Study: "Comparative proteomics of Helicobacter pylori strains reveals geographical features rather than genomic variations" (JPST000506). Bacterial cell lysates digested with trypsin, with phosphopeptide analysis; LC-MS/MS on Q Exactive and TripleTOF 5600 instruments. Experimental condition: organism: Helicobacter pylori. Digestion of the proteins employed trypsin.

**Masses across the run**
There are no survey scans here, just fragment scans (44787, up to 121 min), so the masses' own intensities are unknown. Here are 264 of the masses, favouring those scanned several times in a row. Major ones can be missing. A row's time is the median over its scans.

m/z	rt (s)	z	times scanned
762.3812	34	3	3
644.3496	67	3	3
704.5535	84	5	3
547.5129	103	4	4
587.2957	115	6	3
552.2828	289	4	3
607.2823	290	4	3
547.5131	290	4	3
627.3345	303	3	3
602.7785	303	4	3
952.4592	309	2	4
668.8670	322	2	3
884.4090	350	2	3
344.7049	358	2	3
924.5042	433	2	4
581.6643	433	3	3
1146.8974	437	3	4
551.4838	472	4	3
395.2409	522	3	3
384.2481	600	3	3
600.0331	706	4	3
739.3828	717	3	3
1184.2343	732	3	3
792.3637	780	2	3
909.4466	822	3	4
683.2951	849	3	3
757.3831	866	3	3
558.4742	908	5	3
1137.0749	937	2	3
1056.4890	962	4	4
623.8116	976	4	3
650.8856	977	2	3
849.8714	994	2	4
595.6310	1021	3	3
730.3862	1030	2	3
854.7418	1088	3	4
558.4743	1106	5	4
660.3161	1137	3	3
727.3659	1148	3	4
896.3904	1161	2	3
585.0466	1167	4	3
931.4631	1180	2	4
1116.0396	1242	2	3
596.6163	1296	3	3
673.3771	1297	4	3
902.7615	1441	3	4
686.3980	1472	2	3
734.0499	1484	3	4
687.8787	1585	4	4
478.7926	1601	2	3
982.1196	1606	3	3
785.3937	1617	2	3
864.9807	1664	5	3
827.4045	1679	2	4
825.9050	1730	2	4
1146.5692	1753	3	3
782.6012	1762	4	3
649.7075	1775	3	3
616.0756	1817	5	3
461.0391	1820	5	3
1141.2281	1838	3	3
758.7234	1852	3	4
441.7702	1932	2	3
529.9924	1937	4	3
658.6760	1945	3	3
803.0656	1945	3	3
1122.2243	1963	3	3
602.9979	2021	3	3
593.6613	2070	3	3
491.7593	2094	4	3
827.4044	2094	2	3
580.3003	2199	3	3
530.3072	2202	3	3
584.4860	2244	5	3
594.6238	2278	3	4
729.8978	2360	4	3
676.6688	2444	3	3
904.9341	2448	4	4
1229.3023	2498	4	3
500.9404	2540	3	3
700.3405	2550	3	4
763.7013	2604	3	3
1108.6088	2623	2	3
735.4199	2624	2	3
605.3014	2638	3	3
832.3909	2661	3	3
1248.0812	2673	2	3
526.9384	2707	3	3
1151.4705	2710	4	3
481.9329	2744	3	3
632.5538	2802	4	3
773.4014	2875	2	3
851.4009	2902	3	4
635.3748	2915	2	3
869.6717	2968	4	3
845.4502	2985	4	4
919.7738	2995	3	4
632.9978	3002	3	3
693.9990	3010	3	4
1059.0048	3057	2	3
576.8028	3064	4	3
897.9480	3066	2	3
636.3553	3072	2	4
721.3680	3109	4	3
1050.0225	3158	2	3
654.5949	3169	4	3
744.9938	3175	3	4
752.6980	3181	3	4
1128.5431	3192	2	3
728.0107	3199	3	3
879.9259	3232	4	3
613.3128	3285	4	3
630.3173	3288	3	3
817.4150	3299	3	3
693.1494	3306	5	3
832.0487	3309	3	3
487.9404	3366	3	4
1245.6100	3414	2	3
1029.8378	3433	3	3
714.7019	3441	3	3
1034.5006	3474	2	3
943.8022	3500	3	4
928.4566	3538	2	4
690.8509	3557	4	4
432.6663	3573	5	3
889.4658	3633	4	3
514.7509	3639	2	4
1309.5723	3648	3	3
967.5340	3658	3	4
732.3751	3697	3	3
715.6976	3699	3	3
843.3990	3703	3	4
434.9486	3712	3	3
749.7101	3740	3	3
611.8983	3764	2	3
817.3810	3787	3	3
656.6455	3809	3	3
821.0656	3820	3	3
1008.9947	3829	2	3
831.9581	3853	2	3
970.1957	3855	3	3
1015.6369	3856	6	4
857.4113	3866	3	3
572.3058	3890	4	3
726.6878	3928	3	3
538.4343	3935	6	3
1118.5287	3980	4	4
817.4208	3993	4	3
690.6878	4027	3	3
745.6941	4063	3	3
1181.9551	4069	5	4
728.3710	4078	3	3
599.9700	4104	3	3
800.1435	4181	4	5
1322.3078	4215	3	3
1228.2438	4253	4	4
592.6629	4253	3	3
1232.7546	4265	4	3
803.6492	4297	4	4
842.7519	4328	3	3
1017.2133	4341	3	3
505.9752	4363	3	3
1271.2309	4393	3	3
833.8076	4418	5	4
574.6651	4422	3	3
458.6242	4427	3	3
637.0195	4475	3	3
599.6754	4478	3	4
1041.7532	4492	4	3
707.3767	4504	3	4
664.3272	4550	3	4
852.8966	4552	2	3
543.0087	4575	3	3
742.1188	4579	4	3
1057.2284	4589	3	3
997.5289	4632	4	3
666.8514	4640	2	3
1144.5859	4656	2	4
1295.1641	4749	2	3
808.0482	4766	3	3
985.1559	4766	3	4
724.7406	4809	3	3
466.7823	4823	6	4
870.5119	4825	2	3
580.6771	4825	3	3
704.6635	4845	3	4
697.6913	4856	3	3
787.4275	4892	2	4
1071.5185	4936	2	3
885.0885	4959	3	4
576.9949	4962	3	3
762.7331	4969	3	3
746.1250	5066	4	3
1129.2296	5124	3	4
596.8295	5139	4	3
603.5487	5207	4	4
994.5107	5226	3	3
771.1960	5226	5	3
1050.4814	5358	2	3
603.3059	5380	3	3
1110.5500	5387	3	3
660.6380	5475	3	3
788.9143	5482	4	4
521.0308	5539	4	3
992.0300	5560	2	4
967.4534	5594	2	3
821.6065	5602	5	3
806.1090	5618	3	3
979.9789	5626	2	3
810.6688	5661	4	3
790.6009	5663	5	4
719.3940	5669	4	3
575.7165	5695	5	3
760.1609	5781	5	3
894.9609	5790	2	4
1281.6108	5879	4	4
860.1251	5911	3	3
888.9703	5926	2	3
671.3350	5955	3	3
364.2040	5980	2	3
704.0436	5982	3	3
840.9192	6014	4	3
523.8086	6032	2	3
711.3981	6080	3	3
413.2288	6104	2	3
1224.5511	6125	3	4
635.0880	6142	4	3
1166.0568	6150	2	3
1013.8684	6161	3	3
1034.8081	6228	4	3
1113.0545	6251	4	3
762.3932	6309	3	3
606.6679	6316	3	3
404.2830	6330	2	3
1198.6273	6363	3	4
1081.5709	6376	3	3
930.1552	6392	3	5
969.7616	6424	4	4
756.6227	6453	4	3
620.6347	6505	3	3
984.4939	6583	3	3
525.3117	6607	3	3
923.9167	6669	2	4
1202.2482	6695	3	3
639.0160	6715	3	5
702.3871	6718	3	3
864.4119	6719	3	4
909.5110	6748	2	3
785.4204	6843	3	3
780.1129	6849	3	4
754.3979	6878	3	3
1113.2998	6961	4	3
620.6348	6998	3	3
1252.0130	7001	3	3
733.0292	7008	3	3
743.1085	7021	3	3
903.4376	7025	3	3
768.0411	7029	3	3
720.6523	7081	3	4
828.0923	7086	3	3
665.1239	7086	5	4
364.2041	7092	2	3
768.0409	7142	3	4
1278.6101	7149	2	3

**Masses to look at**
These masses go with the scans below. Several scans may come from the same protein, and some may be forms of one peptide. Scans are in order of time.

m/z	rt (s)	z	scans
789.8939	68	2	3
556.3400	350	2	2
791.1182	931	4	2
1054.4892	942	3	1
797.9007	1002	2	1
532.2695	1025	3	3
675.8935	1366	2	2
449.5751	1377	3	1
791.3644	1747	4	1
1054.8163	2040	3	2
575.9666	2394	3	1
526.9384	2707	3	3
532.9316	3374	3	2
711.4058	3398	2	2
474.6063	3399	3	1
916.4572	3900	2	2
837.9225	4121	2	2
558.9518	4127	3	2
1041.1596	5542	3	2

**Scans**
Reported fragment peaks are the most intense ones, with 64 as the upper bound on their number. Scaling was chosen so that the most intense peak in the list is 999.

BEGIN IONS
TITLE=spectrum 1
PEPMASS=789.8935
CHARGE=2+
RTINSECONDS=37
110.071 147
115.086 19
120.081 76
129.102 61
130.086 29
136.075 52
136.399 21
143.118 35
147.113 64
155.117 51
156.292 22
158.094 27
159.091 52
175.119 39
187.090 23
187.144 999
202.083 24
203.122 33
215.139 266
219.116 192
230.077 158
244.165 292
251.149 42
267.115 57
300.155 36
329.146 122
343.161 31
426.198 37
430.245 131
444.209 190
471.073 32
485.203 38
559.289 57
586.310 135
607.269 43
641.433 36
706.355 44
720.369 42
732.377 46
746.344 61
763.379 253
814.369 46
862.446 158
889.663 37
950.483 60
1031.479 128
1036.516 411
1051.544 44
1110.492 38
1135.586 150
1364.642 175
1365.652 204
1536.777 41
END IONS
Interpretation: TINDVSSVGFEWPK, 99%
Ion assignments:
* 147.113 = y1 +K
* 244.165 = y2 +P
* 430.245 = y3 +W
* 559.289 = y4 +E
* 706.355 = y5 +F
* 763.379 = y6 +G
* 862.446 = y7 +V
* 1036.516 = y9 +SS
* 1135.586 = y10 +V
* 1364.642 = y12 +ND
* 215.139 = b2 +TI
* 444.209 = b4 +ND
* 129.102 = y1-H2O
* 130.086 = y1-NH3
* 746.344 = y6-NH3
* 426.198 = b4-H2O
* 187.144 = a2
* 202.083 = int ND-CO
* 230.077 = int ND
* 329.146 = int NDV
* 343.161 = int IND
* 120.081 = imm F
* 159.091 = imm W
* 1365.652 = y12 isotope

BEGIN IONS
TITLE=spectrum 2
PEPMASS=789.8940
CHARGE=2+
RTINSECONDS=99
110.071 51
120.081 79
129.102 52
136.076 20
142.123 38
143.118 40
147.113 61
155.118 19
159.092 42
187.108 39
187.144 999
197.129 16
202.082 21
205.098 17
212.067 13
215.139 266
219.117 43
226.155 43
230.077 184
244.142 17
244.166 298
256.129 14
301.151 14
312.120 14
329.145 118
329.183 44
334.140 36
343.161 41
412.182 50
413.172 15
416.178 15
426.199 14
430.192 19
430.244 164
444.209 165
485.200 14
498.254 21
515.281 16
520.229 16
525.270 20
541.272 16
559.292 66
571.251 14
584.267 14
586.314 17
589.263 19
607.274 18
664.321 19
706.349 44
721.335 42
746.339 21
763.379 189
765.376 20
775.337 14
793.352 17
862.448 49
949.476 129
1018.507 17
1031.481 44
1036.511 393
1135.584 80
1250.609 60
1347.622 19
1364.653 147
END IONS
The same precursor as scan 1. The peaks in common include that scan's y3, y4, y5, y6, y7, y9, y10 and y12.
Interpretation: TINDVSSVGFEWPK, 99%
Ion assignments:
* 147.113 = y1 +K
* 244.166 = y2 +P
* 430.244 = y3 +W
* 559.292 = y4 +E
* 706.349 = y5 +F
* 763.379 = y6 +G
* 862.448 = y7 +V
* 949.476 = y8 +S
* 1036.511 = y9 +S
* 1135.584 = y10 +V
* 1250.609 = y11 +D
* 1364.653 = y12 +N
* 215.139 = b2 +TI
* 329.183 = b3 +N
* 444.209 = b4 +D
* 129.102 = y1-H2O
* 226.155 = y2-H2O
* 541.272 = y4-H2O
* 1018.507 = y9-H2O
* 1347.622 = y12-NH3
* 197.129 = b2-H2O
* 426.199 = b4-H2O
* 525.270 = b5-H2O
* 187.144 = a2
* 187.108 = int VS
* 202.082 = int ND-CO
* 205.098 = int GF
* 230.077 = int ND
* 329.145 = int NDV
* 334.140 = int GFE
* 343.161 = int IND
* 416.178 = int NDVS
* 120.081 = imm F
* 159.092 = imm W

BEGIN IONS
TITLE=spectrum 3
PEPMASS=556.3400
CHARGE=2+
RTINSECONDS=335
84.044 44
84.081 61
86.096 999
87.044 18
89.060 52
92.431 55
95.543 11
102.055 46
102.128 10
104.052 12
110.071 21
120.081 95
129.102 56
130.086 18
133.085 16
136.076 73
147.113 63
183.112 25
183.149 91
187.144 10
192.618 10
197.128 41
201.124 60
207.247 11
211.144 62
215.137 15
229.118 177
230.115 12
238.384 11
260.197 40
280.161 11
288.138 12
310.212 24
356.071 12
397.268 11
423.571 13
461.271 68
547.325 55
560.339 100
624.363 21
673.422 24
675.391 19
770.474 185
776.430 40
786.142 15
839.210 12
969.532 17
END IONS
Interpretation: IDLPIVSNLK, 99%
Ion assignments:
* 147.113 = y1 +K
* 260.197 = y2 +L
* 461.271 = y4 +SN
* 560.339 = y5 +V
* 673.422 = y6 +I
* 770.474 = y7 +P
* 229.118 = b2 +ID
* 129.102 = y1-H2O
* 130.086 = y1-NH3
* 201.124 = a2
* 183.149 = int LP-CO
* 211.144 = int LP
* 310.212 = int PIV
* 624.363 = int PIVSNL
* 84.081 = imm K-NH3
* 86.096 = imm L/I

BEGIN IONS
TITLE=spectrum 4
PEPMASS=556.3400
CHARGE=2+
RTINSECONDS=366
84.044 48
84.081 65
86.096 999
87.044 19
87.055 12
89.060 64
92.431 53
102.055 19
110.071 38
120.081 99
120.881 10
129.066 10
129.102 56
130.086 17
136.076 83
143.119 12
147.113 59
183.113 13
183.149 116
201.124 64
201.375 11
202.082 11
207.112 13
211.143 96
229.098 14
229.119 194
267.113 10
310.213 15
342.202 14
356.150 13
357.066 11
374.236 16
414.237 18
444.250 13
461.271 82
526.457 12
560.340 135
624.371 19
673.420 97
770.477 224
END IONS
Same precursor as scan 3. The peaks in common include scan 3's b2, y1, y4, y5, y6 and y7.
Interpretation: IDLPIVSNLK, 99%
Ion assignments:
* 147.113 = y1 +K
* 374.236 = y3 +NL
* 461.271 = y4 +S
* 560.340 = y5 +V
* 673.420 = y6 +I
* 770.477 = y7 +P
* 229.119 = b2 +ID
* 342.202 = b3 +L
* 129.102 = y1-H2O
* 130.086 = y1-NH3
* 201.124 = a2
* 183.149 = int LP-CO
* 202.082 = int SN
* 211.143 = int LP
* 310.213 = int PIV
* 414.237 = int IVSN
* 624.371 = int PIVSNL
* 84.081 = imm K-NH3
* 86.096 = imm L/I
* 87.055 = imm N

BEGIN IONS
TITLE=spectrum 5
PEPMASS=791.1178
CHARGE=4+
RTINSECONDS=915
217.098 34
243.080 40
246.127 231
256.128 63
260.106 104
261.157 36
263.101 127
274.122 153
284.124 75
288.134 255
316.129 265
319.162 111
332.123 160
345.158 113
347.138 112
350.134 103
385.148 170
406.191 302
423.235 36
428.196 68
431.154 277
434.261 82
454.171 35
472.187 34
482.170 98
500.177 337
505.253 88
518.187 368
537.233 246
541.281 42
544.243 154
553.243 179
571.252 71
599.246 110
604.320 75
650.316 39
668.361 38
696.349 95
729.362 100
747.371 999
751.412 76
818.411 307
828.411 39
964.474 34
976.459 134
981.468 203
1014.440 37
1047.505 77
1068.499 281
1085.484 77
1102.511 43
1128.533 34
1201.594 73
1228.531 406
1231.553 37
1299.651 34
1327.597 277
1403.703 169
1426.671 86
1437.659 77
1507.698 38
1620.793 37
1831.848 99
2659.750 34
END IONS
Interpretation: EGFDSVC(+57.02)LATLHPNGHVVC(+57.02)SYAPLMSDGK, 90%
Ion assignments:
* 319.162 = y3 +DGK
* 406.191 = y4 +S
* 537.233 = y5 +M
* 650.316 = y6 +L
* 747.371 = y7 +P
* 818.411 = y8 +A
* 981.468 = y9 +Y
* 1068.499 = y10 +S
* 1228.531 = y11 +C(+57.02)
* 1327.597 = y12 +V
* 1426.671 = y13 +V
* 1831.848 = y17
* 729.362 = y7-H2O
* 976.459 = y18-NH3++
* 1507.698 = y28-H2O++
* 316.129 = b3-H2O
* 431.154 = b4-H2O
* 518.187 = b5-H2O
* 246.127 = int C(+57.02)L-CO
* 260.106 = int VC(+57.02)
* 263.101 = int FD
* 274.122 = int C(+57.02)L
* 332.123 = int FDS-H2O
* 345.158 = int C(+57.02)LA
* 347.138 = int SVC(+57.02)
* 350.134 = int FDS
* 423.235 = int ATLH
* 482.170 = int C(+57.02)SYA
* 505.253 = int PNGHV
* 544.243 = int PLMSD
* 604.320 = int PNGHVV

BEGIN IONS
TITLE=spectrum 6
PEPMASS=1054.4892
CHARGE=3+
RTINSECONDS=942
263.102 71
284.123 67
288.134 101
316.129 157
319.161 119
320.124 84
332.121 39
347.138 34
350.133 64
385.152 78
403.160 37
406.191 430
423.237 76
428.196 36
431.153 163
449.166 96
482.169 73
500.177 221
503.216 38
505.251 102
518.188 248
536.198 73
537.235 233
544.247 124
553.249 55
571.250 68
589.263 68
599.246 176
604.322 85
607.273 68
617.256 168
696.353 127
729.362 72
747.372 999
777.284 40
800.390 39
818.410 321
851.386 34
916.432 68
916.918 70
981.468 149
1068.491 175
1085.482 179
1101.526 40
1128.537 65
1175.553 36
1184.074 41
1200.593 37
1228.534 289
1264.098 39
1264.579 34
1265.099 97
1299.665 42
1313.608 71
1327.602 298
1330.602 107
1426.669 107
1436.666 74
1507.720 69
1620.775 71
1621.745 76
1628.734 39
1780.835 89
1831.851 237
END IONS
The same neutral mass as scan 5, at another charge and at about the same time. Recurring here: scan 5's y7, y8, y9, y10, y11, y12, y13 and y17.
Interpretation: EGFDSVC(+57.02)LATLHPNGHVVC(+57.02)SYAPLMSDGK, 99%
Ion assignments:
* 319.161 = y3 +DGK
* 406.191 = y4 +S
* 537.235 = y5 +M
* 747.372 = y7 +PL
* 818.410 = y8 +A
* 981.468 = y9 +Y
* 1068.491 = y10 +S
* 1228.534 = y11 +C(+57.02)
* 1327.602 = y12 +V
* 1426.669 = y13 +V
* 1620.775 = y15 +GH
* 1831.851 = y17 +PN
* 916.432 = y17++
* 1184.074 = y22++
* 1264.098 = y23++ +C(+57.02)
* 449.166 = b4
* 536.198 = b5 +S
* 1330.602 = b12
* 729.362 = y7-H2O
* 800.390 = y8-H2O
* 1507.720 = y28-H2O++
* 316.129 = b3-H2O
* 431.153 = b4-H2O
* 518.188 = b5-H2O
* 617.256 = b6-H2O
* 777.284 = b7-H2O
* 1175.553 = b11-H2O
* 263.102 = int FD
* 320.124 = int GFD
* 332.121 = int FDS-H2O
* 347.138 = int SVC(+57.02)
* 350.133 = int FDS
* 423.237 = int ATLH
* 482.169 = int C(+57.02)SYA
* 505.251 = int PNGHV
* 544.247 = int PLMSD
* 604.322 = int PNGHVV
* 1264.579 = y23++ isotope
* 1265.099 = y23++ 2nd isotope

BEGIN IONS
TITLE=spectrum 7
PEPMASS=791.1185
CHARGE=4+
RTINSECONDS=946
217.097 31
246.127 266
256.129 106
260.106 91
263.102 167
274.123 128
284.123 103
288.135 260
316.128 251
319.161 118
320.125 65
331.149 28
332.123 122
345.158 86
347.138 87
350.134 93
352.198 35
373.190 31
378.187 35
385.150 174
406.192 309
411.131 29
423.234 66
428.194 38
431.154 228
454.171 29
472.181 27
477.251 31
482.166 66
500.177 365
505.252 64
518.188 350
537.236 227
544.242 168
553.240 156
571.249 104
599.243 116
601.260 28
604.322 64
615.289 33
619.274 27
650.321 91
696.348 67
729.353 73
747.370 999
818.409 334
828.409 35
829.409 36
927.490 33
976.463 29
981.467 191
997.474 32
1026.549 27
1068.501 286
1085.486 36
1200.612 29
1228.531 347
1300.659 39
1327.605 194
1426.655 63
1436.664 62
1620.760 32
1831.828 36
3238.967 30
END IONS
The same neutral mass as scan 6, in a different charge state and at about the same time. Recurring here: scan 6's y8, y9, y10, y11, y12, y13, y15 and y17.
Interpretation: EGFDSVC(+57.02)LATLHPNGHVVC(+57.02)SYAPLMSDGK, 90%
Ion assignments:
* 319.161 = y3 +DGK
* 406.192 = y4 +S
* 537.236 = y5 +M
* 650.321 = y6 +L
* 747.370 = y7 +P
* 818.409 = y8 +A
* 981.467 = y9 +Y
* 1068.501 = y10 +S
* 1228.531 = y11 +C(+57.02)
* 1327.605 = y12 +V
* 1426.655 = y13 +V
* 1620.760 = y15 +GH
* 1831.828 = y17 +PN
* 729.353 = y7-H2O
* 316.128 = b3-H2O
* 431.154 = b4-H2O
* 518.188 = b5-H2O
* 246.127 = int C(+57.02)L-CO
* 260.106 = int VC(+57.02)
* 263.102 = int FD
* 274.123 = int C(+57.02)L
* 320.125 = int GFD
* 332.123 = int FDS-H2O
* 345.158 = int C(+57.02)LA
* 347.138 = int SVC(+57.02)
* 350.134 = int FDS
* 352.198 = int TLH
* 373.190 = int VC(+57.02)L
* 411.131 = int C(+57.02)SY
* 423.234 = int ATLH
* 482.166 = int C(+57.02)SYA
* 505.252 = int PNGHV
* 544.242 = int PLMSD
* 601.260 = int PLMSDG
* 604.322 = int PNGHVV

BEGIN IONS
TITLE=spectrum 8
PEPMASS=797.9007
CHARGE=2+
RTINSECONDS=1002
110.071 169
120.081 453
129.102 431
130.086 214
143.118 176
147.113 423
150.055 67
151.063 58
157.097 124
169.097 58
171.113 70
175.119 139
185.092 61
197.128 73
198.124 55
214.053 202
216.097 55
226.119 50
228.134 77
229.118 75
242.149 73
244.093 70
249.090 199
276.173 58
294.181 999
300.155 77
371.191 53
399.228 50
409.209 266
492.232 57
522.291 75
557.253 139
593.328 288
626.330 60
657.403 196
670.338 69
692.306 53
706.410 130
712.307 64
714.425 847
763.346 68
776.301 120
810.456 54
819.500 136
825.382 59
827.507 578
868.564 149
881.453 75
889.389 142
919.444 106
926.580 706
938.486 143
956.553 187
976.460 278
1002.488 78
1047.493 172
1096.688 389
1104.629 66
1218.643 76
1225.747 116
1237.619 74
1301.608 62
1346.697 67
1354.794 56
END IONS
Interpretation: TM(+15.99)QDFHLIALDFK, 99%
Ion assignments:
* 147.113 = y1 +K
* 294.181 = y2 +F
* 409.209 = y3 +D
* 522.291 = y4 +L
* 593.328 = y5 +A
* 706.410 = y6 +I
* 819.500 = y7 +L
* 956.553 = y8 +H
* 1218.643 = y10 +DF
* 1346.697 = y11 +Q
* 249.090 = b2 +TM(+15.99)
* 776.301 = b6
* 889.389 = b7 +L
* 1002.488 = b8 +I
* 1301.608 = b11 +ALD
* 129.102 = y1-H2O
* 130.086 = y1-NH3
* 276.173 = y2-H2O
* 185.092 = b2-CH4SO
* 712.307 = b6-CH4SO
* 825.382 = b7-CH4SO
* 1237.619 = b11-CH4SO
* 300.155 = int ALD
* 110.071 = imm H
* 120.081 = imm F

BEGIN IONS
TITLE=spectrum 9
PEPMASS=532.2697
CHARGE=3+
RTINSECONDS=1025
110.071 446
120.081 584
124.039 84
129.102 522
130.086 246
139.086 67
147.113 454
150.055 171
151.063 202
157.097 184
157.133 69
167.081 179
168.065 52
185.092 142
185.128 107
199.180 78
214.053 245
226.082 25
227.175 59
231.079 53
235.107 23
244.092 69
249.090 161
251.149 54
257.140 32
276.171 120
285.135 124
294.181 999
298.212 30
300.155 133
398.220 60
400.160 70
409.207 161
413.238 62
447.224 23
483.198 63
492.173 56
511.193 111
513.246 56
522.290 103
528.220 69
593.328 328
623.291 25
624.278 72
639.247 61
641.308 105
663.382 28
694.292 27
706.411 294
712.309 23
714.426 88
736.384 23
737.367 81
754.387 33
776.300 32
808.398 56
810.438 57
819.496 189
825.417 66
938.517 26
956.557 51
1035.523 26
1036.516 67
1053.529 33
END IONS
The same neutral mass as scan 8, in a different charge state and at about the same time. Recurring here: that scan's y1, y2, y3, y4, y5, y6, y7 and y8.
Interpretation: TM(+15.99)QDFHLIALDFK, 99%
Ion assignments:
* 147.113 = y1 +K
* 294.181 = y2 +F
* 409.207 = y3 +D
* 522.290 = y4 +L
* 593.328 = y5 +A
* 706.411 = y6 +I
* 819.496 = y7 +L
* 956.557 = y8 +H
* 249.090 = b2 +TM(+15.99)
* 492.173 = b4 +QD
* 639.247 = b5 +F
* 776.300 = b6 +H
* 129.102 = y1-H2O
* 130.086 = y1-NH3
* 276.171 = y2-H2O
* 185.092 = b2-CH4SO
* 231.079 = b2-H2O
* 712.309 = b6-CH4SO
* 157.133 = int IA-CO
* 185.128 = int IA
* 199.180 = int LI-CO
* 227.175 = int LI
* 244.092 = int QD
* 251.149 = int HL
* 257.140 = int FH-CO
* 285.135 = int FH
* 298.212 = int LIA
* 300.155 = int ALD
* 398.220 = int FHL
* 400.160 = int DFH
* 413.238 = int IALD
* 447.224 = int ALDF
* 513.246 = int DFHL
* 528.220 = int QDFH
* 110.071 = imm H
* 120.081 = imm F

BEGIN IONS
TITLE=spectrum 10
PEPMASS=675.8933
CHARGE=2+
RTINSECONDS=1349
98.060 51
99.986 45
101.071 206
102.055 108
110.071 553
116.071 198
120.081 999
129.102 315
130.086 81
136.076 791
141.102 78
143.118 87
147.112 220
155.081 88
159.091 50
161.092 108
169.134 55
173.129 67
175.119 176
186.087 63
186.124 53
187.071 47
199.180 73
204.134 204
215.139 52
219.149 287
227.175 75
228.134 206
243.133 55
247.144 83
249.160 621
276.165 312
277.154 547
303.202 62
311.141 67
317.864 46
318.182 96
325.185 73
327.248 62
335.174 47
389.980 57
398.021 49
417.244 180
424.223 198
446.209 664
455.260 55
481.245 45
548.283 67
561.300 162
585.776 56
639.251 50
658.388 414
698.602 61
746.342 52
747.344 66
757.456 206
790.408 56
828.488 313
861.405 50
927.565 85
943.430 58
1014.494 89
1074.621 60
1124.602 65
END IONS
Interpretation: LYFVAVGALNVGK, 99%
Ion assignments:
* 147.112 = y1 +K
* 204.134 = y2 +G
* 303.202 = y3 +V
* 417.244 = y4 +N
* 658.388 = y7 +GAL
* 757.456 = y8 +V
* 828.488 = y9 +A
* 927.565 = y10 +V
* 1074.621 = y11 +F
* 277.154 = b2 +LY
* 424.223 = b3 +F
* 129.102 = y1-H2O
* 130.086 = y1-NH3
* 186.124 = y2-H2O
* 249.160 = a2
* 219.149 = int FV-CO
* 228.134 = int LN
* 247.144 = int FV
* 311.141 = int YF
* 318.182 = int FVA
* 481.245 = int YFVA
* 120.081 = imm F
* 136.076 = imm Y

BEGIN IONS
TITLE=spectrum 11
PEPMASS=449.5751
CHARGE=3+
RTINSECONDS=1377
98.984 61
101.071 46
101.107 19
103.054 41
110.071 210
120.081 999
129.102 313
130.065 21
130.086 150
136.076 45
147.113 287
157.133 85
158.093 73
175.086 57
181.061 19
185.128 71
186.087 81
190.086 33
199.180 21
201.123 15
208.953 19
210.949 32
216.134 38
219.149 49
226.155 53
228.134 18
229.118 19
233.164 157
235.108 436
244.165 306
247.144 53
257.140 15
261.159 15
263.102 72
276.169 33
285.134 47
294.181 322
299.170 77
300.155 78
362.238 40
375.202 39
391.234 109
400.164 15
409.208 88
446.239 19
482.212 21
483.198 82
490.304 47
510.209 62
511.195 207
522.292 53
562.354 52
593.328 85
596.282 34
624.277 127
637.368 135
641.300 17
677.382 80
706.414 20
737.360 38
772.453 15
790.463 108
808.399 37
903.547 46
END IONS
Against scan 8, the neutral mass is about 248.08 Da lighter. Shared peaks include scan 8's y1, y2, y3, y4, y5 and y6. Moved by the same mass: scan 8's b7 to 641.300 (b5 here).
Interpretation: QDFHLIALDFK, 99%
Ion assignments:
* 147.113 = y1 +K
* 294.181 = y2 +F
* 409.208 = y3 +D
* 522.292 = y4 +L
* 593.328 = y5 +A
* 706.414 = y6 +I
* 641.300 = b5
* 129.102 = y1-H2O
* 130.086 = y1-NH3
* 276.169 = y2-H2O
* 510.209 = b4-H2O
* 511.195 = b4-NH3
* 624.277 = b5-NH3
* 737.360 = b6-NH3
* 808.399 = b7-NH3
* 101.071 = a1
* 157.133 = int IA-CO
* 185.128 = int IA
* 201.123 = int LD-CO
* 229.118 = int LD
* 235.108 = int DF-CO
* 257.140 = int FH-CO
* 263.102 = int DF
* 285.134 = int FH
* 300.155 = int ALD
* 400.164 = int DFH
* 101.107 = imm K
* 110.071 = imm H
* 120.081 = imm F

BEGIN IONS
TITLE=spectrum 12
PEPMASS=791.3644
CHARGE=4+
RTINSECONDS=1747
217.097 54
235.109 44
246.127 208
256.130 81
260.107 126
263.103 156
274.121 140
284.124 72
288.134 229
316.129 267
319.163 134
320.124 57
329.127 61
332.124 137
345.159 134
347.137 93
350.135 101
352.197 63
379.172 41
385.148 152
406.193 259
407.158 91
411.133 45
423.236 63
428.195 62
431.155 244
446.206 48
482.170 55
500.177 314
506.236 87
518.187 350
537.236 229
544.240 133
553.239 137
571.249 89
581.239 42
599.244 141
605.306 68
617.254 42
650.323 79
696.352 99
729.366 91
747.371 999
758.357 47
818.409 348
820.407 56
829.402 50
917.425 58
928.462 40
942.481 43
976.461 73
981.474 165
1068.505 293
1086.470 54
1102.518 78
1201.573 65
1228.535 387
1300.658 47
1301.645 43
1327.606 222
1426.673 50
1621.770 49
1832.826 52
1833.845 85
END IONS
Compared with scan 6, the neutral mass is about 0.98 Da heavier. The peaks in common include that scan's y5, y7, y8, y9, y10, y11, y12 and y13. Shifted by that mass: that scan's y17 to 1832.826.
Interpretation: EGFDSVC(+57.02)LATLHPN(+0.98)GHVVC(+57.02)SYAPLMSDGK, 80%
Ion assignments:
* 319.163 = y3 +DGK
* 406.193 = y4 +S
* 537.236 = y5 +M
* 650.323 = y6 +L
* 747.371 = y7 +P
* 818.409 = y8 +A
* 981.474 = y9 +Y
* 1068.505 = y10 +S
* 1228.535 = y11 +C(+57.02)
* 1327.606 = y12 +V
* 1426.673 = y13 +V
* 1832.826 = y17
* 729.366 = y7-H2O
* 316.129 = b3-H2O
* 431.155 = b4-H2O
* 518.187 = b5-H2O
* 617.254 = b6-H2O
* 235.109 = int YA
* 246.127 = int C(+57.02)L-CO
* 260.107 = int VC(+57.02)
* 263.103 = int FD
* 274.121 = int C(+57.02)L
* 320.124 = int GFD
* 329.127 = int SVC(+57.02)-H2O
* 332.124 = int FDS-H2O
* 345.159 = int C(+57.02)LA
* 347.137 = int SVC(+57.02)
* 350.135 = int FDS
* 352.197 = int TLH
* 407.158 = int GFDS
* 411.133 = int C(+57.02)SY
* 423.236 = int ATLH
* 446.206 = int C(+57.02)LAT
* 482.170 = int C(+57.02)SYA
* 506.236 = int PN(+0.98)GHV
* 544.240 = int PLMSD
* 605.306 = int PN(+0.98)GHVV
* 1833.845 = y17 isotope

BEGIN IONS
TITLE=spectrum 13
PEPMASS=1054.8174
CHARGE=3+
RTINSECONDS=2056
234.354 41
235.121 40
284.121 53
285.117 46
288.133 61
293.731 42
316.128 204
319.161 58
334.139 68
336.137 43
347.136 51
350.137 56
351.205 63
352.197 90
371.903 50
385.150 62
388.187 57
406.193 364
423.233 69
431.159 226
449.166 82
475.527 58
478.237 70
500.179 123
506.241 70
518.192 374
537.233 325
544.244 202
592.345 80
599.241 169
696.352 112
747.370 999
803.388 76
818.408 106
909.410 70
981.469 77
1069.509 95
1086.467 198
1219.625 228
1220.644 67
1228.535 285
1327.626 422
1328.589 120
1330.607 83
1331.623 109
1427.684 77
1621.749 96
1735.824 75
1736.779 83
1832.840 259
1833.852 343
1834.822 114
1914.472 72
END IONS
Against scan 6, the neutral mass is about 0.98 Da heavier. Shared peaks include that scan's b12, y3, y4, y5, y7, y8, y9 and y11. Moved by the same mass: scan 6's y17 to 1832.840.
Interpretation: EGFDSVC(+57.02)LATLHPN(+0.98)GHVVC(+57.02)SYAPLMSDGK, 75%
Ion assignments:
* 319.161 = y3 +DGK
* 406.193 = y4 +S
* 537.233 = y5 +M
* 747.370 = y7 +PL
* 818.408 = y8 +A
* 981.469 = y9 +Y
* 1228.535 = y11 +C(+57.02)S
* 1832.840 = y17
* 334.139 = b3 +EGF
* 449.166 = b4 +D
* 1330.607 = b12
* 1736.779 = b16
* 388.187 = y4-H2O
* 316.128 = b3-H2O
* 431.159 = b4-H2O
* 518.192 = b5-H2O
* 909.410 = b17-H2O++
* 235.121 = int HP
* 347.136 = int SVC(+57.02)
* 350.137 = int FDS
* 352.197 = int TLH
* 423.233 = int ATLH
* 506.241 = int PN(+0.98)GHV
* 544.244 = int PLMSD
* 1331.623 = b12 isotope
* 1833.852 = y17 isotope

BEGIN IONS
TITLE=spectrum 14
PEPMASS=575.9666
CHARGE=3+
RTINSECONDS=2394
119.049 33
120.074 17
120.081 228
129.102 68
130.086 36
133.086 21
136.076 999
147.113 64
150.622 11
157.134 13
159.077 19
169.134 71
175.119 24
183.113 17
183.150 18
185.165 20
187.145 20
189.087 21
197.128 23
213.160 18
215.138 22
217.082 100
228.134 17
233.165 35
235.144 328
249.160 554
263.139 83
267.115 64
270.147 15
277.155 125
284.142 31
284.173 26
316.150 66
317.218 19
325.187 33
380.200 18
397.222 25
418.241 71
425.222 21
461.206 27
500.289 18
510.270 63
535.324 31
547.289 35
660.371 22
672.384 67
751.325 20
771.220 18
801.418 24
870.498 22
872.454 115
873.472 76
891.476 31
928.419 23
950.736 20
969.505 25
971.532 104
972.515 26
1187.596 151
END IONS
Interpretation: YIYVSEVAEHFAGLK, 99%
Ion assignments:
* 147.113 = y1 +K
* 317.218 = y3 +GL
* 535.324 = y5 +FA
* 672.384 = y6 +H
* 801.418 = y7 +E
* 872.454 = y8 +A
* 971.532 = y9 +V
* 1187.596 = y11 +SE
* 277.155 = b2 +YI
* 129.102 = y1-H2O
* 130.086 = y1-NH3
* 249.160 = a2
* 189.087 = int SE-CO
* 217.082 = int SE
* 235.144 = int YV-CO
* 263.139 = int YV
* 316.150 = int VSE
* 120.081 = imm F
* 136.076 = imm Y
* 873.472 = y8 isotope

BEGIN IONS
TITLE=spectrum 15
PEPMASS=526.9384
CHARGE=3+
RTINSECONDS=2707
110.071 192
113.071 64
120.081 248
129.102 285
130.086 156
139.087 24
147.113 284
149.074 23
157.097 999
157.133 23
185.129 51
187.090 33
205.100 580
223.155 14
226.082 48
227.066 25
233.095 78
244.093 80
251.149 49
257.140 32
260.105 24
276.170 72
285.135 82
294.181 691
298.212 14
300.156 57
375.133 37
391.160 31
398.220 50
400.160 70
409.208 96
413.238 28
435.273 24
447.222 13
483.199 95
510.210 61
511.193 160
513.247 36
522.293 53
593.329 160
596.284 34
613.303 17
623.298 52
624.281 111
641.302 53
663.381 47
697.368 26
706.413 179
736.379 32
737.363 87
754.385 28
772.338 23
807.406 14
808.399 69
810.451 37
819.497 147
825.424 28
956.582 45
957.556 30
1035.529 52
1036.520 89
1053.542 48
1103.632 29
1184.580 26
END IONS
Against scan 8, this peptide measures about 15.99 Da lighter. Recurring here: that scan's y1, y2, y3, y4, y5, y6 and y7. Moved by the same mass: that scan's b2 to 233.095.
Interpretation: TMQDFHLIALDFK, 99%
Ion assignments:
* 147.113 = y1 +K
* 294.181 = y2 +F
* 409.208 = y3 +D
* 522.293 = y4 +L
* 593.329 = y5 +A
* 706.413 = y6 +I
* 819.497 = y7 +L
* 1103.632 = y9 +FH
* 233.095 = b2 +TM
* 129.102 = y1-H2O
* 130.086 = y1-NH3
* 276.170 = y2-H2O
* 157.133 = int IA-CO
* 185.129 = int IA
* 223.155 = int HL-CO
* 244.093 = int QD
* 251.149 = int HL
* 257.140 = int FH-CO
* 260.105 = int MQ
* 285.135 = int FH
* 298.212 = int LIA
* 300.156 = int ALD
* 375.133 = int MQD
* 391.160 = int QDF
* 398.220 = int FHL
* 400.160 = int DFH
* 413.238 = int IALD
* 435.273 = int HLIA
* 447.222 = int ALDF
* 513.247 = int DFHL
* 110.071 = imm H
* 120.081 = imm F

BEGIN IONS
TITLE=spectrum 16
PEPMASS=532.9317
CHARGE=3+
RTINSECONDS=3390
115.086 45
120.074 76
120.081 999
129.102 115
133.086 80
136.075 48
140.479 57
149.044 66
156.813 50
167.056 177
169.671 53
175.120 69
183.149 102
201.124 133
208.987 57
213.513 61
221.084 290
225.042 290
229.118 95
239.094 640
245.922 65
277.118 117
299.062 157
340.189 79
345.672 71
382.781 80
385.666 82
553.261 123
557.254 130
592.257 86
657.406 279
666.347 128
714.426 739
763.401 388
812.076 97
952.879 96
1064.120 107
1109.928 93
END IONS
Interpretation: IDLSEFEPLENYK, 90%
Ion assignments:
* 553.261 = y4
* 666.347 = y5 +L
* 763.401 = y6 +P
* 229.118 = b2 +ID
* 129.102 = y1-H2O
* 201.124 = a2
* 340.189 = int EPL
* 120.081 = imm F
* 136.075 = imm Y

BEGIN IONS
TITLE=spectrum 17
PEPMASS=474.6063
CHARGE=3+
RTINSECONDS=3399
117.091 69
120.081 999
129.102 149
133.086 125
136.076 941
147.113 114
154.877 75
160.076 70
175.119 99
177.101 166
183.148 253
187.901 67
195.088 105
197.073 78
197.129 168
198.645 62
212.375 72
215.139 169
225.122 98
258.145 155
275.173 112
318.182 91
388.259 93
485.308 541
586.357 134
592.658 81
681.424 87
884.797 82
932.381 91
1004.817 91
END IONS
Interpretation: ELGFLYLTPIQK, 90%
Ion assignments:
* 147.113 = y1 +K
* 275.173 = y2 +Q
* 388.259 = y3 +I
* 485.308 = y4 +P
* 586.357 = y5 +T
* 129.102 = y1-H2O
* 258.145 = y2-NH3
* 681.424 = y6-H2O
* 225.122 = b2-H2O
* 215.139 = a2
* 318.182 = int LGF
* 120.081 = imm F
* 136.076 = imm Y

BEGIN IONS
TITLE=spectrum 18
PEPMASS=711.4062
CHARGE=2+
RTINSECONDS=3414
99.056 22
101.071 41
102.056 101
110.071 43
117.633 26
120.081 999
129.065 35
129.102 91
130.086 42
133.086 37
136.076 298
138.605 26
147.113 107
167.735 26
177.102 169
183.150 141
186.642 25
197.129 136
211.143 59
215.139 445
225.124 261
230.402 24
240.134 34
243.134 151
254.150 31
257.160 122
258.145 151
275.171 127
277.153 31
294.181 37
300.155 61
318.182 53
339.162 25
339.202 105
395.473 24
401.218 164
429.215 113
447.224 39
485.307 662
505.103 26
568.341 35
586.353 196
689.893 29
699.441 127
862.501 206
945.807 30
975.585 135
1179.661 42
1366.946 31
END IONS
The same neutral mass as scan 17, in a different charge state and at about the same time. The peaks in common include scan 17's y1, y2, y4 and y5.
Interpretation: ELGFLYLTPIQK, 99%
Ion assignments:
* 147.113 = y1 +K
* 275.171 = y2 +Q
* 485.307 = y4 +PI
* 586.353 = y5 +T
* 699.441 = y6 +L
* 862.501 = y7 +Y
* 975.585 = y8 +L
* 243.134 = b2 +EL
* 300.155 = b3 +G
* 447.224 = b4 +F
* 129.102 = y1-H2O
* 130.086 = y1-NH3
* 257.160 = y2-H2O
* 258.145 = y2-NH3
* 568.341 = y5-H2O
* 225.124 = b2-H2O
* 429.215 = b4-H2O
* 102.056 = a1
* 215.139 = a2
* 183.150 = int PI-CO
* 211.143 = int PI
* 277.153 = int LY
* 318.182 = int LGF
* 339.202 = int PIQ
* 101.071 = imm Q
* 120.081 = imm F
* 136.076 = imm Y

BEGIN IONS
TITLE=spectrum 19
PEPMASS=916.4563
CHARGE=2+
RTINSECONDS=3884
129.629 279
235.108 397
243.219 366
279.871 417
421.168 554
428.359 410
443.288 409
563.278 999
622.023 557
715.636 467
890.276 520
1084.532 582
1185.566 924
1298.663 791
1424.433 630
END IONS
Interpretation: SFADILTGYTSIGASGSGK, 90%
Ion assignments:
* 563.278 = y7
* 1084.532 = y12
* 1185.566 = y13 +T
* 1298.663 = y14 +L
* 235.108 = b2 +SF
* 421.168 = b4 +AD

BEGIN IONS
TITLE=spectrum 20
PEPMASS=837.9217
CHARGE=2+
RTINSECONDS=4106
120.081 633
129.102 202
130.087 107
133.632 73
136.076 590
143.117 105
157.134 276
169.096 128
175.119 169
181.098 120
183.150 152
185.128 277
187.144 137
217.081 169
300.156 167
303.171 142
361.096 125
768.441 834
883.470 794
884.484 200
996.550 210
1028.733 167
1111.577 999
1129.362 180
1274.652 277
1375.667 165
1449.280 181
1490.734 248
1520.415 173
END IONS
Interpretation: IADTYDIDGFILYR, 99%
Ion assignments:
* 175.119 = y1 +R
* 768.441 = y6
* 883.470 = y7 +D
* 996.550 = y8 +I
* 1111.577 = y9 +D
* 1274.652 = y10 +Y
* 185.128 = b2 +IA
* 300.156 = b3 +D
* 157.134 = a2
* 217.081 = int DT
* 120.081 = imm F
* 136.076 = imm Y
* 884.484 = y7 isotope

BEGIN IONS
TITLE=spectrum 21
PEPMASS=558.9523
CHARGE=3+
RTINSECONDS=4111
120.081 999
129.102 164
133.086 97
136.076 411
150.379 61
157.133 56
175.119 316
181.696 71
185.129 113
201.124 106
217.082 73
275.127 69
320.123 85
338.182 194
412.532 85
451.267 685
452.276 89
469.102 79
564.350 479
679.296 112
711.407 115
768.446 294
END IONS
Same neutral mass as scan 20, at another charge and at about the same time. Shared peaks include scan 20's b2, y1 and y6.
Interpretation: IADTYDIDGFILYR, 99%
Ion assignments:
* 175.119 = y1 +R
* 338.182 = y2 +Y
* 451.267 = y3 +L
* 564.350 = y4 +I
* 768.446 = y6 +GF
* 185.129 = b2 +IA
* 679.296 = b6
* 157.133 = a2
* 217.082 = int DT
* 320.123 = int DGF
* 120.081 = imm F
* 136.076 = imm Y
* 452.276 = y3 isotope

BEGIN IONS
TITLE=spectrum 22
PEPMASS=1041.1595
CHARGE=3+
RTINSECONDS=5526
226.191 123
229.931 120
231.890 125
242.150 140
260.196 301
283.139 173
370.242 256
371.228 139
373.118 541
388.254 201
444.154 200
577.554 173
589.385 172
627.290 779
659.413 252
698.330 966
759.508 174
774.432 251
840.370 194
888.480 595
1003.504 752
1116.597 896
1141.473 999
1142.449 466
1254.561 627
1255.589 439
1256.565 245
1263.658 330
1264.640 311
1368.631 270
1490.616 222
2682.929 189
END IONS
Interpretation: APNAC(+57.02)IAPC(+57.02)DALITEC(+57.02)TFLDNDSALQIK, 90%
Ion assignments:
* 260.196 = y2 +IK
* 388.254 = y3 +Q
* 659.413 = y6 +SAL
* 774.432 = y7 +D
* 888.480 = y8 +N
* 1003.504 = y9 +D
* 1116.597 = y10 +L
* 1263.658 = y11 +F
* 283.139 = b3 +APN
* 627.290 = b6 +AC(+57.02)I
* 698.330 = b7 +A
* 1141.473 = b11
* 1254.561 = b12 +L
* 370.242 = y3-H2O
* 371.228 = y3-NH3
* 242.150 = int LQ
* 373.118 = int PC(+57.02)D
* 444.154 = int APC(+57.02)D

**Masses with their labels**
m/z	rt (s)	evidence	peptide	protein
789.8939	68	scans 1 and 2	TINDVSSVGFEWPK	Fibronectin type-III domain-containing protein (A0ABD6QYU7)
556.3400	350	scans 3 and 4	IDLPIVSNLK	cagW
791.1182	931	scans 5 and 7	EGFDSVC(+57.02)LATLHPNGHVVC(+57.02)SYAPLMSDGK	a variant or close relative of hugZ
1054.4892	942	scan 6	EGFDSVC(+57.02)LATLHPNGHVVC(+57.02)SYAPLMSDGK	a variant or close relative of hugZ
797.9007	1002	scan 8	TM(+15.99)QDFHLIALDFK	a variant or close relative of hugZ
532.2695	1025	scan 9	TM(+15.99)QDFHLIALDFK	a variant or close relative of hugZ
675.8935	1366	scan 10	LYFVAVGALNVGK	psd
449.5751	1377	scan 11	QDFHLIALDFK	hugZ
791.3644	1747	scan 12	EGFDSVC(+57.02)LATLHPN(+0.98)GHVVC(+57.02)SYAPLMSDGK (uncertain)	a variant or close relative of hugZ, if the peptide is right
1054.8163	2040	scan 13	EGFDSVC(+57.02)LATLHPN(+0.98)GHVVC(+57.02)SYAPLMSDGK (uncertain)	a variant or close relative of hugZ, if the peptide is right
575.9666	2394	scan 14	YIYVSEVAEHFAGLK	hugZ
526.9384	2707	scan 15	TMQDFHLIALDFK	a variant or close relative of hugZ
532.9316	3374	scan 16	IDLSEFEPLENYK	psd
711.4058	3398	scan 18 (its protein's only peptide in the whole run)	ELGFLYLTPIQK	DNA polymerase III subunit delta (A0AAE7P4V7) (rests on one peptide)
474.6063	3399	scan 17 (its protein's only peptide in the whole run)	ELGFLYLTPIQK	DNA polymerase III subunit delta (A0AAE7P4V7) (rests on one peptide)
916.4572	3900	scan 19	SFADILTGYTSIGASGSGK	cagW
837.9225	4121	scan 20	IADTYDIDGFILYR	Fibronectin type-III domain-containing protein (A0ABD6QYU7)
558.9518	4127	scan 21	IADTYDIDGFILYR	Fibronectin type-III domain-containing protein (A0ABD6QYU7)
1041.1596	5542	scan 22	APNAC(+57.02)IAPC(+57.02)DALITEC(+57.02)TFLDNDSALQIK	psd

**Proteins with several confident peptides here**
- Scans 1, 2, 20 and 21: 2 peptides of Fibronectin type-III domain-containing protein (B0X56_01120, A0ABD6QYU7). These scans cover residues 55-82 of its 419 residues.
- Scans 3, 4 and 19: 2 peptides of Cag pathogenicity island translocation protein CagW (cagW, A0A7K1P0L2). These scans cover residues 26-35 and 54-72 of its 535 residues.
- Scans 5, 6, 7, 8, 9, 11, 14 and 15: 4 peptides of Heme oxygenase HugZ (hugZ, O25087) or of its close relatives. Scans 12 and 13 may belong here too.
- Scans 10, 16 and 22: 3 peptides of Phosphatidylserine decarboxylase proenzyme (psd, A0A7K1NZ57). These scans cover residues 38-50, 69-96 and 182-194 of its 267 residues.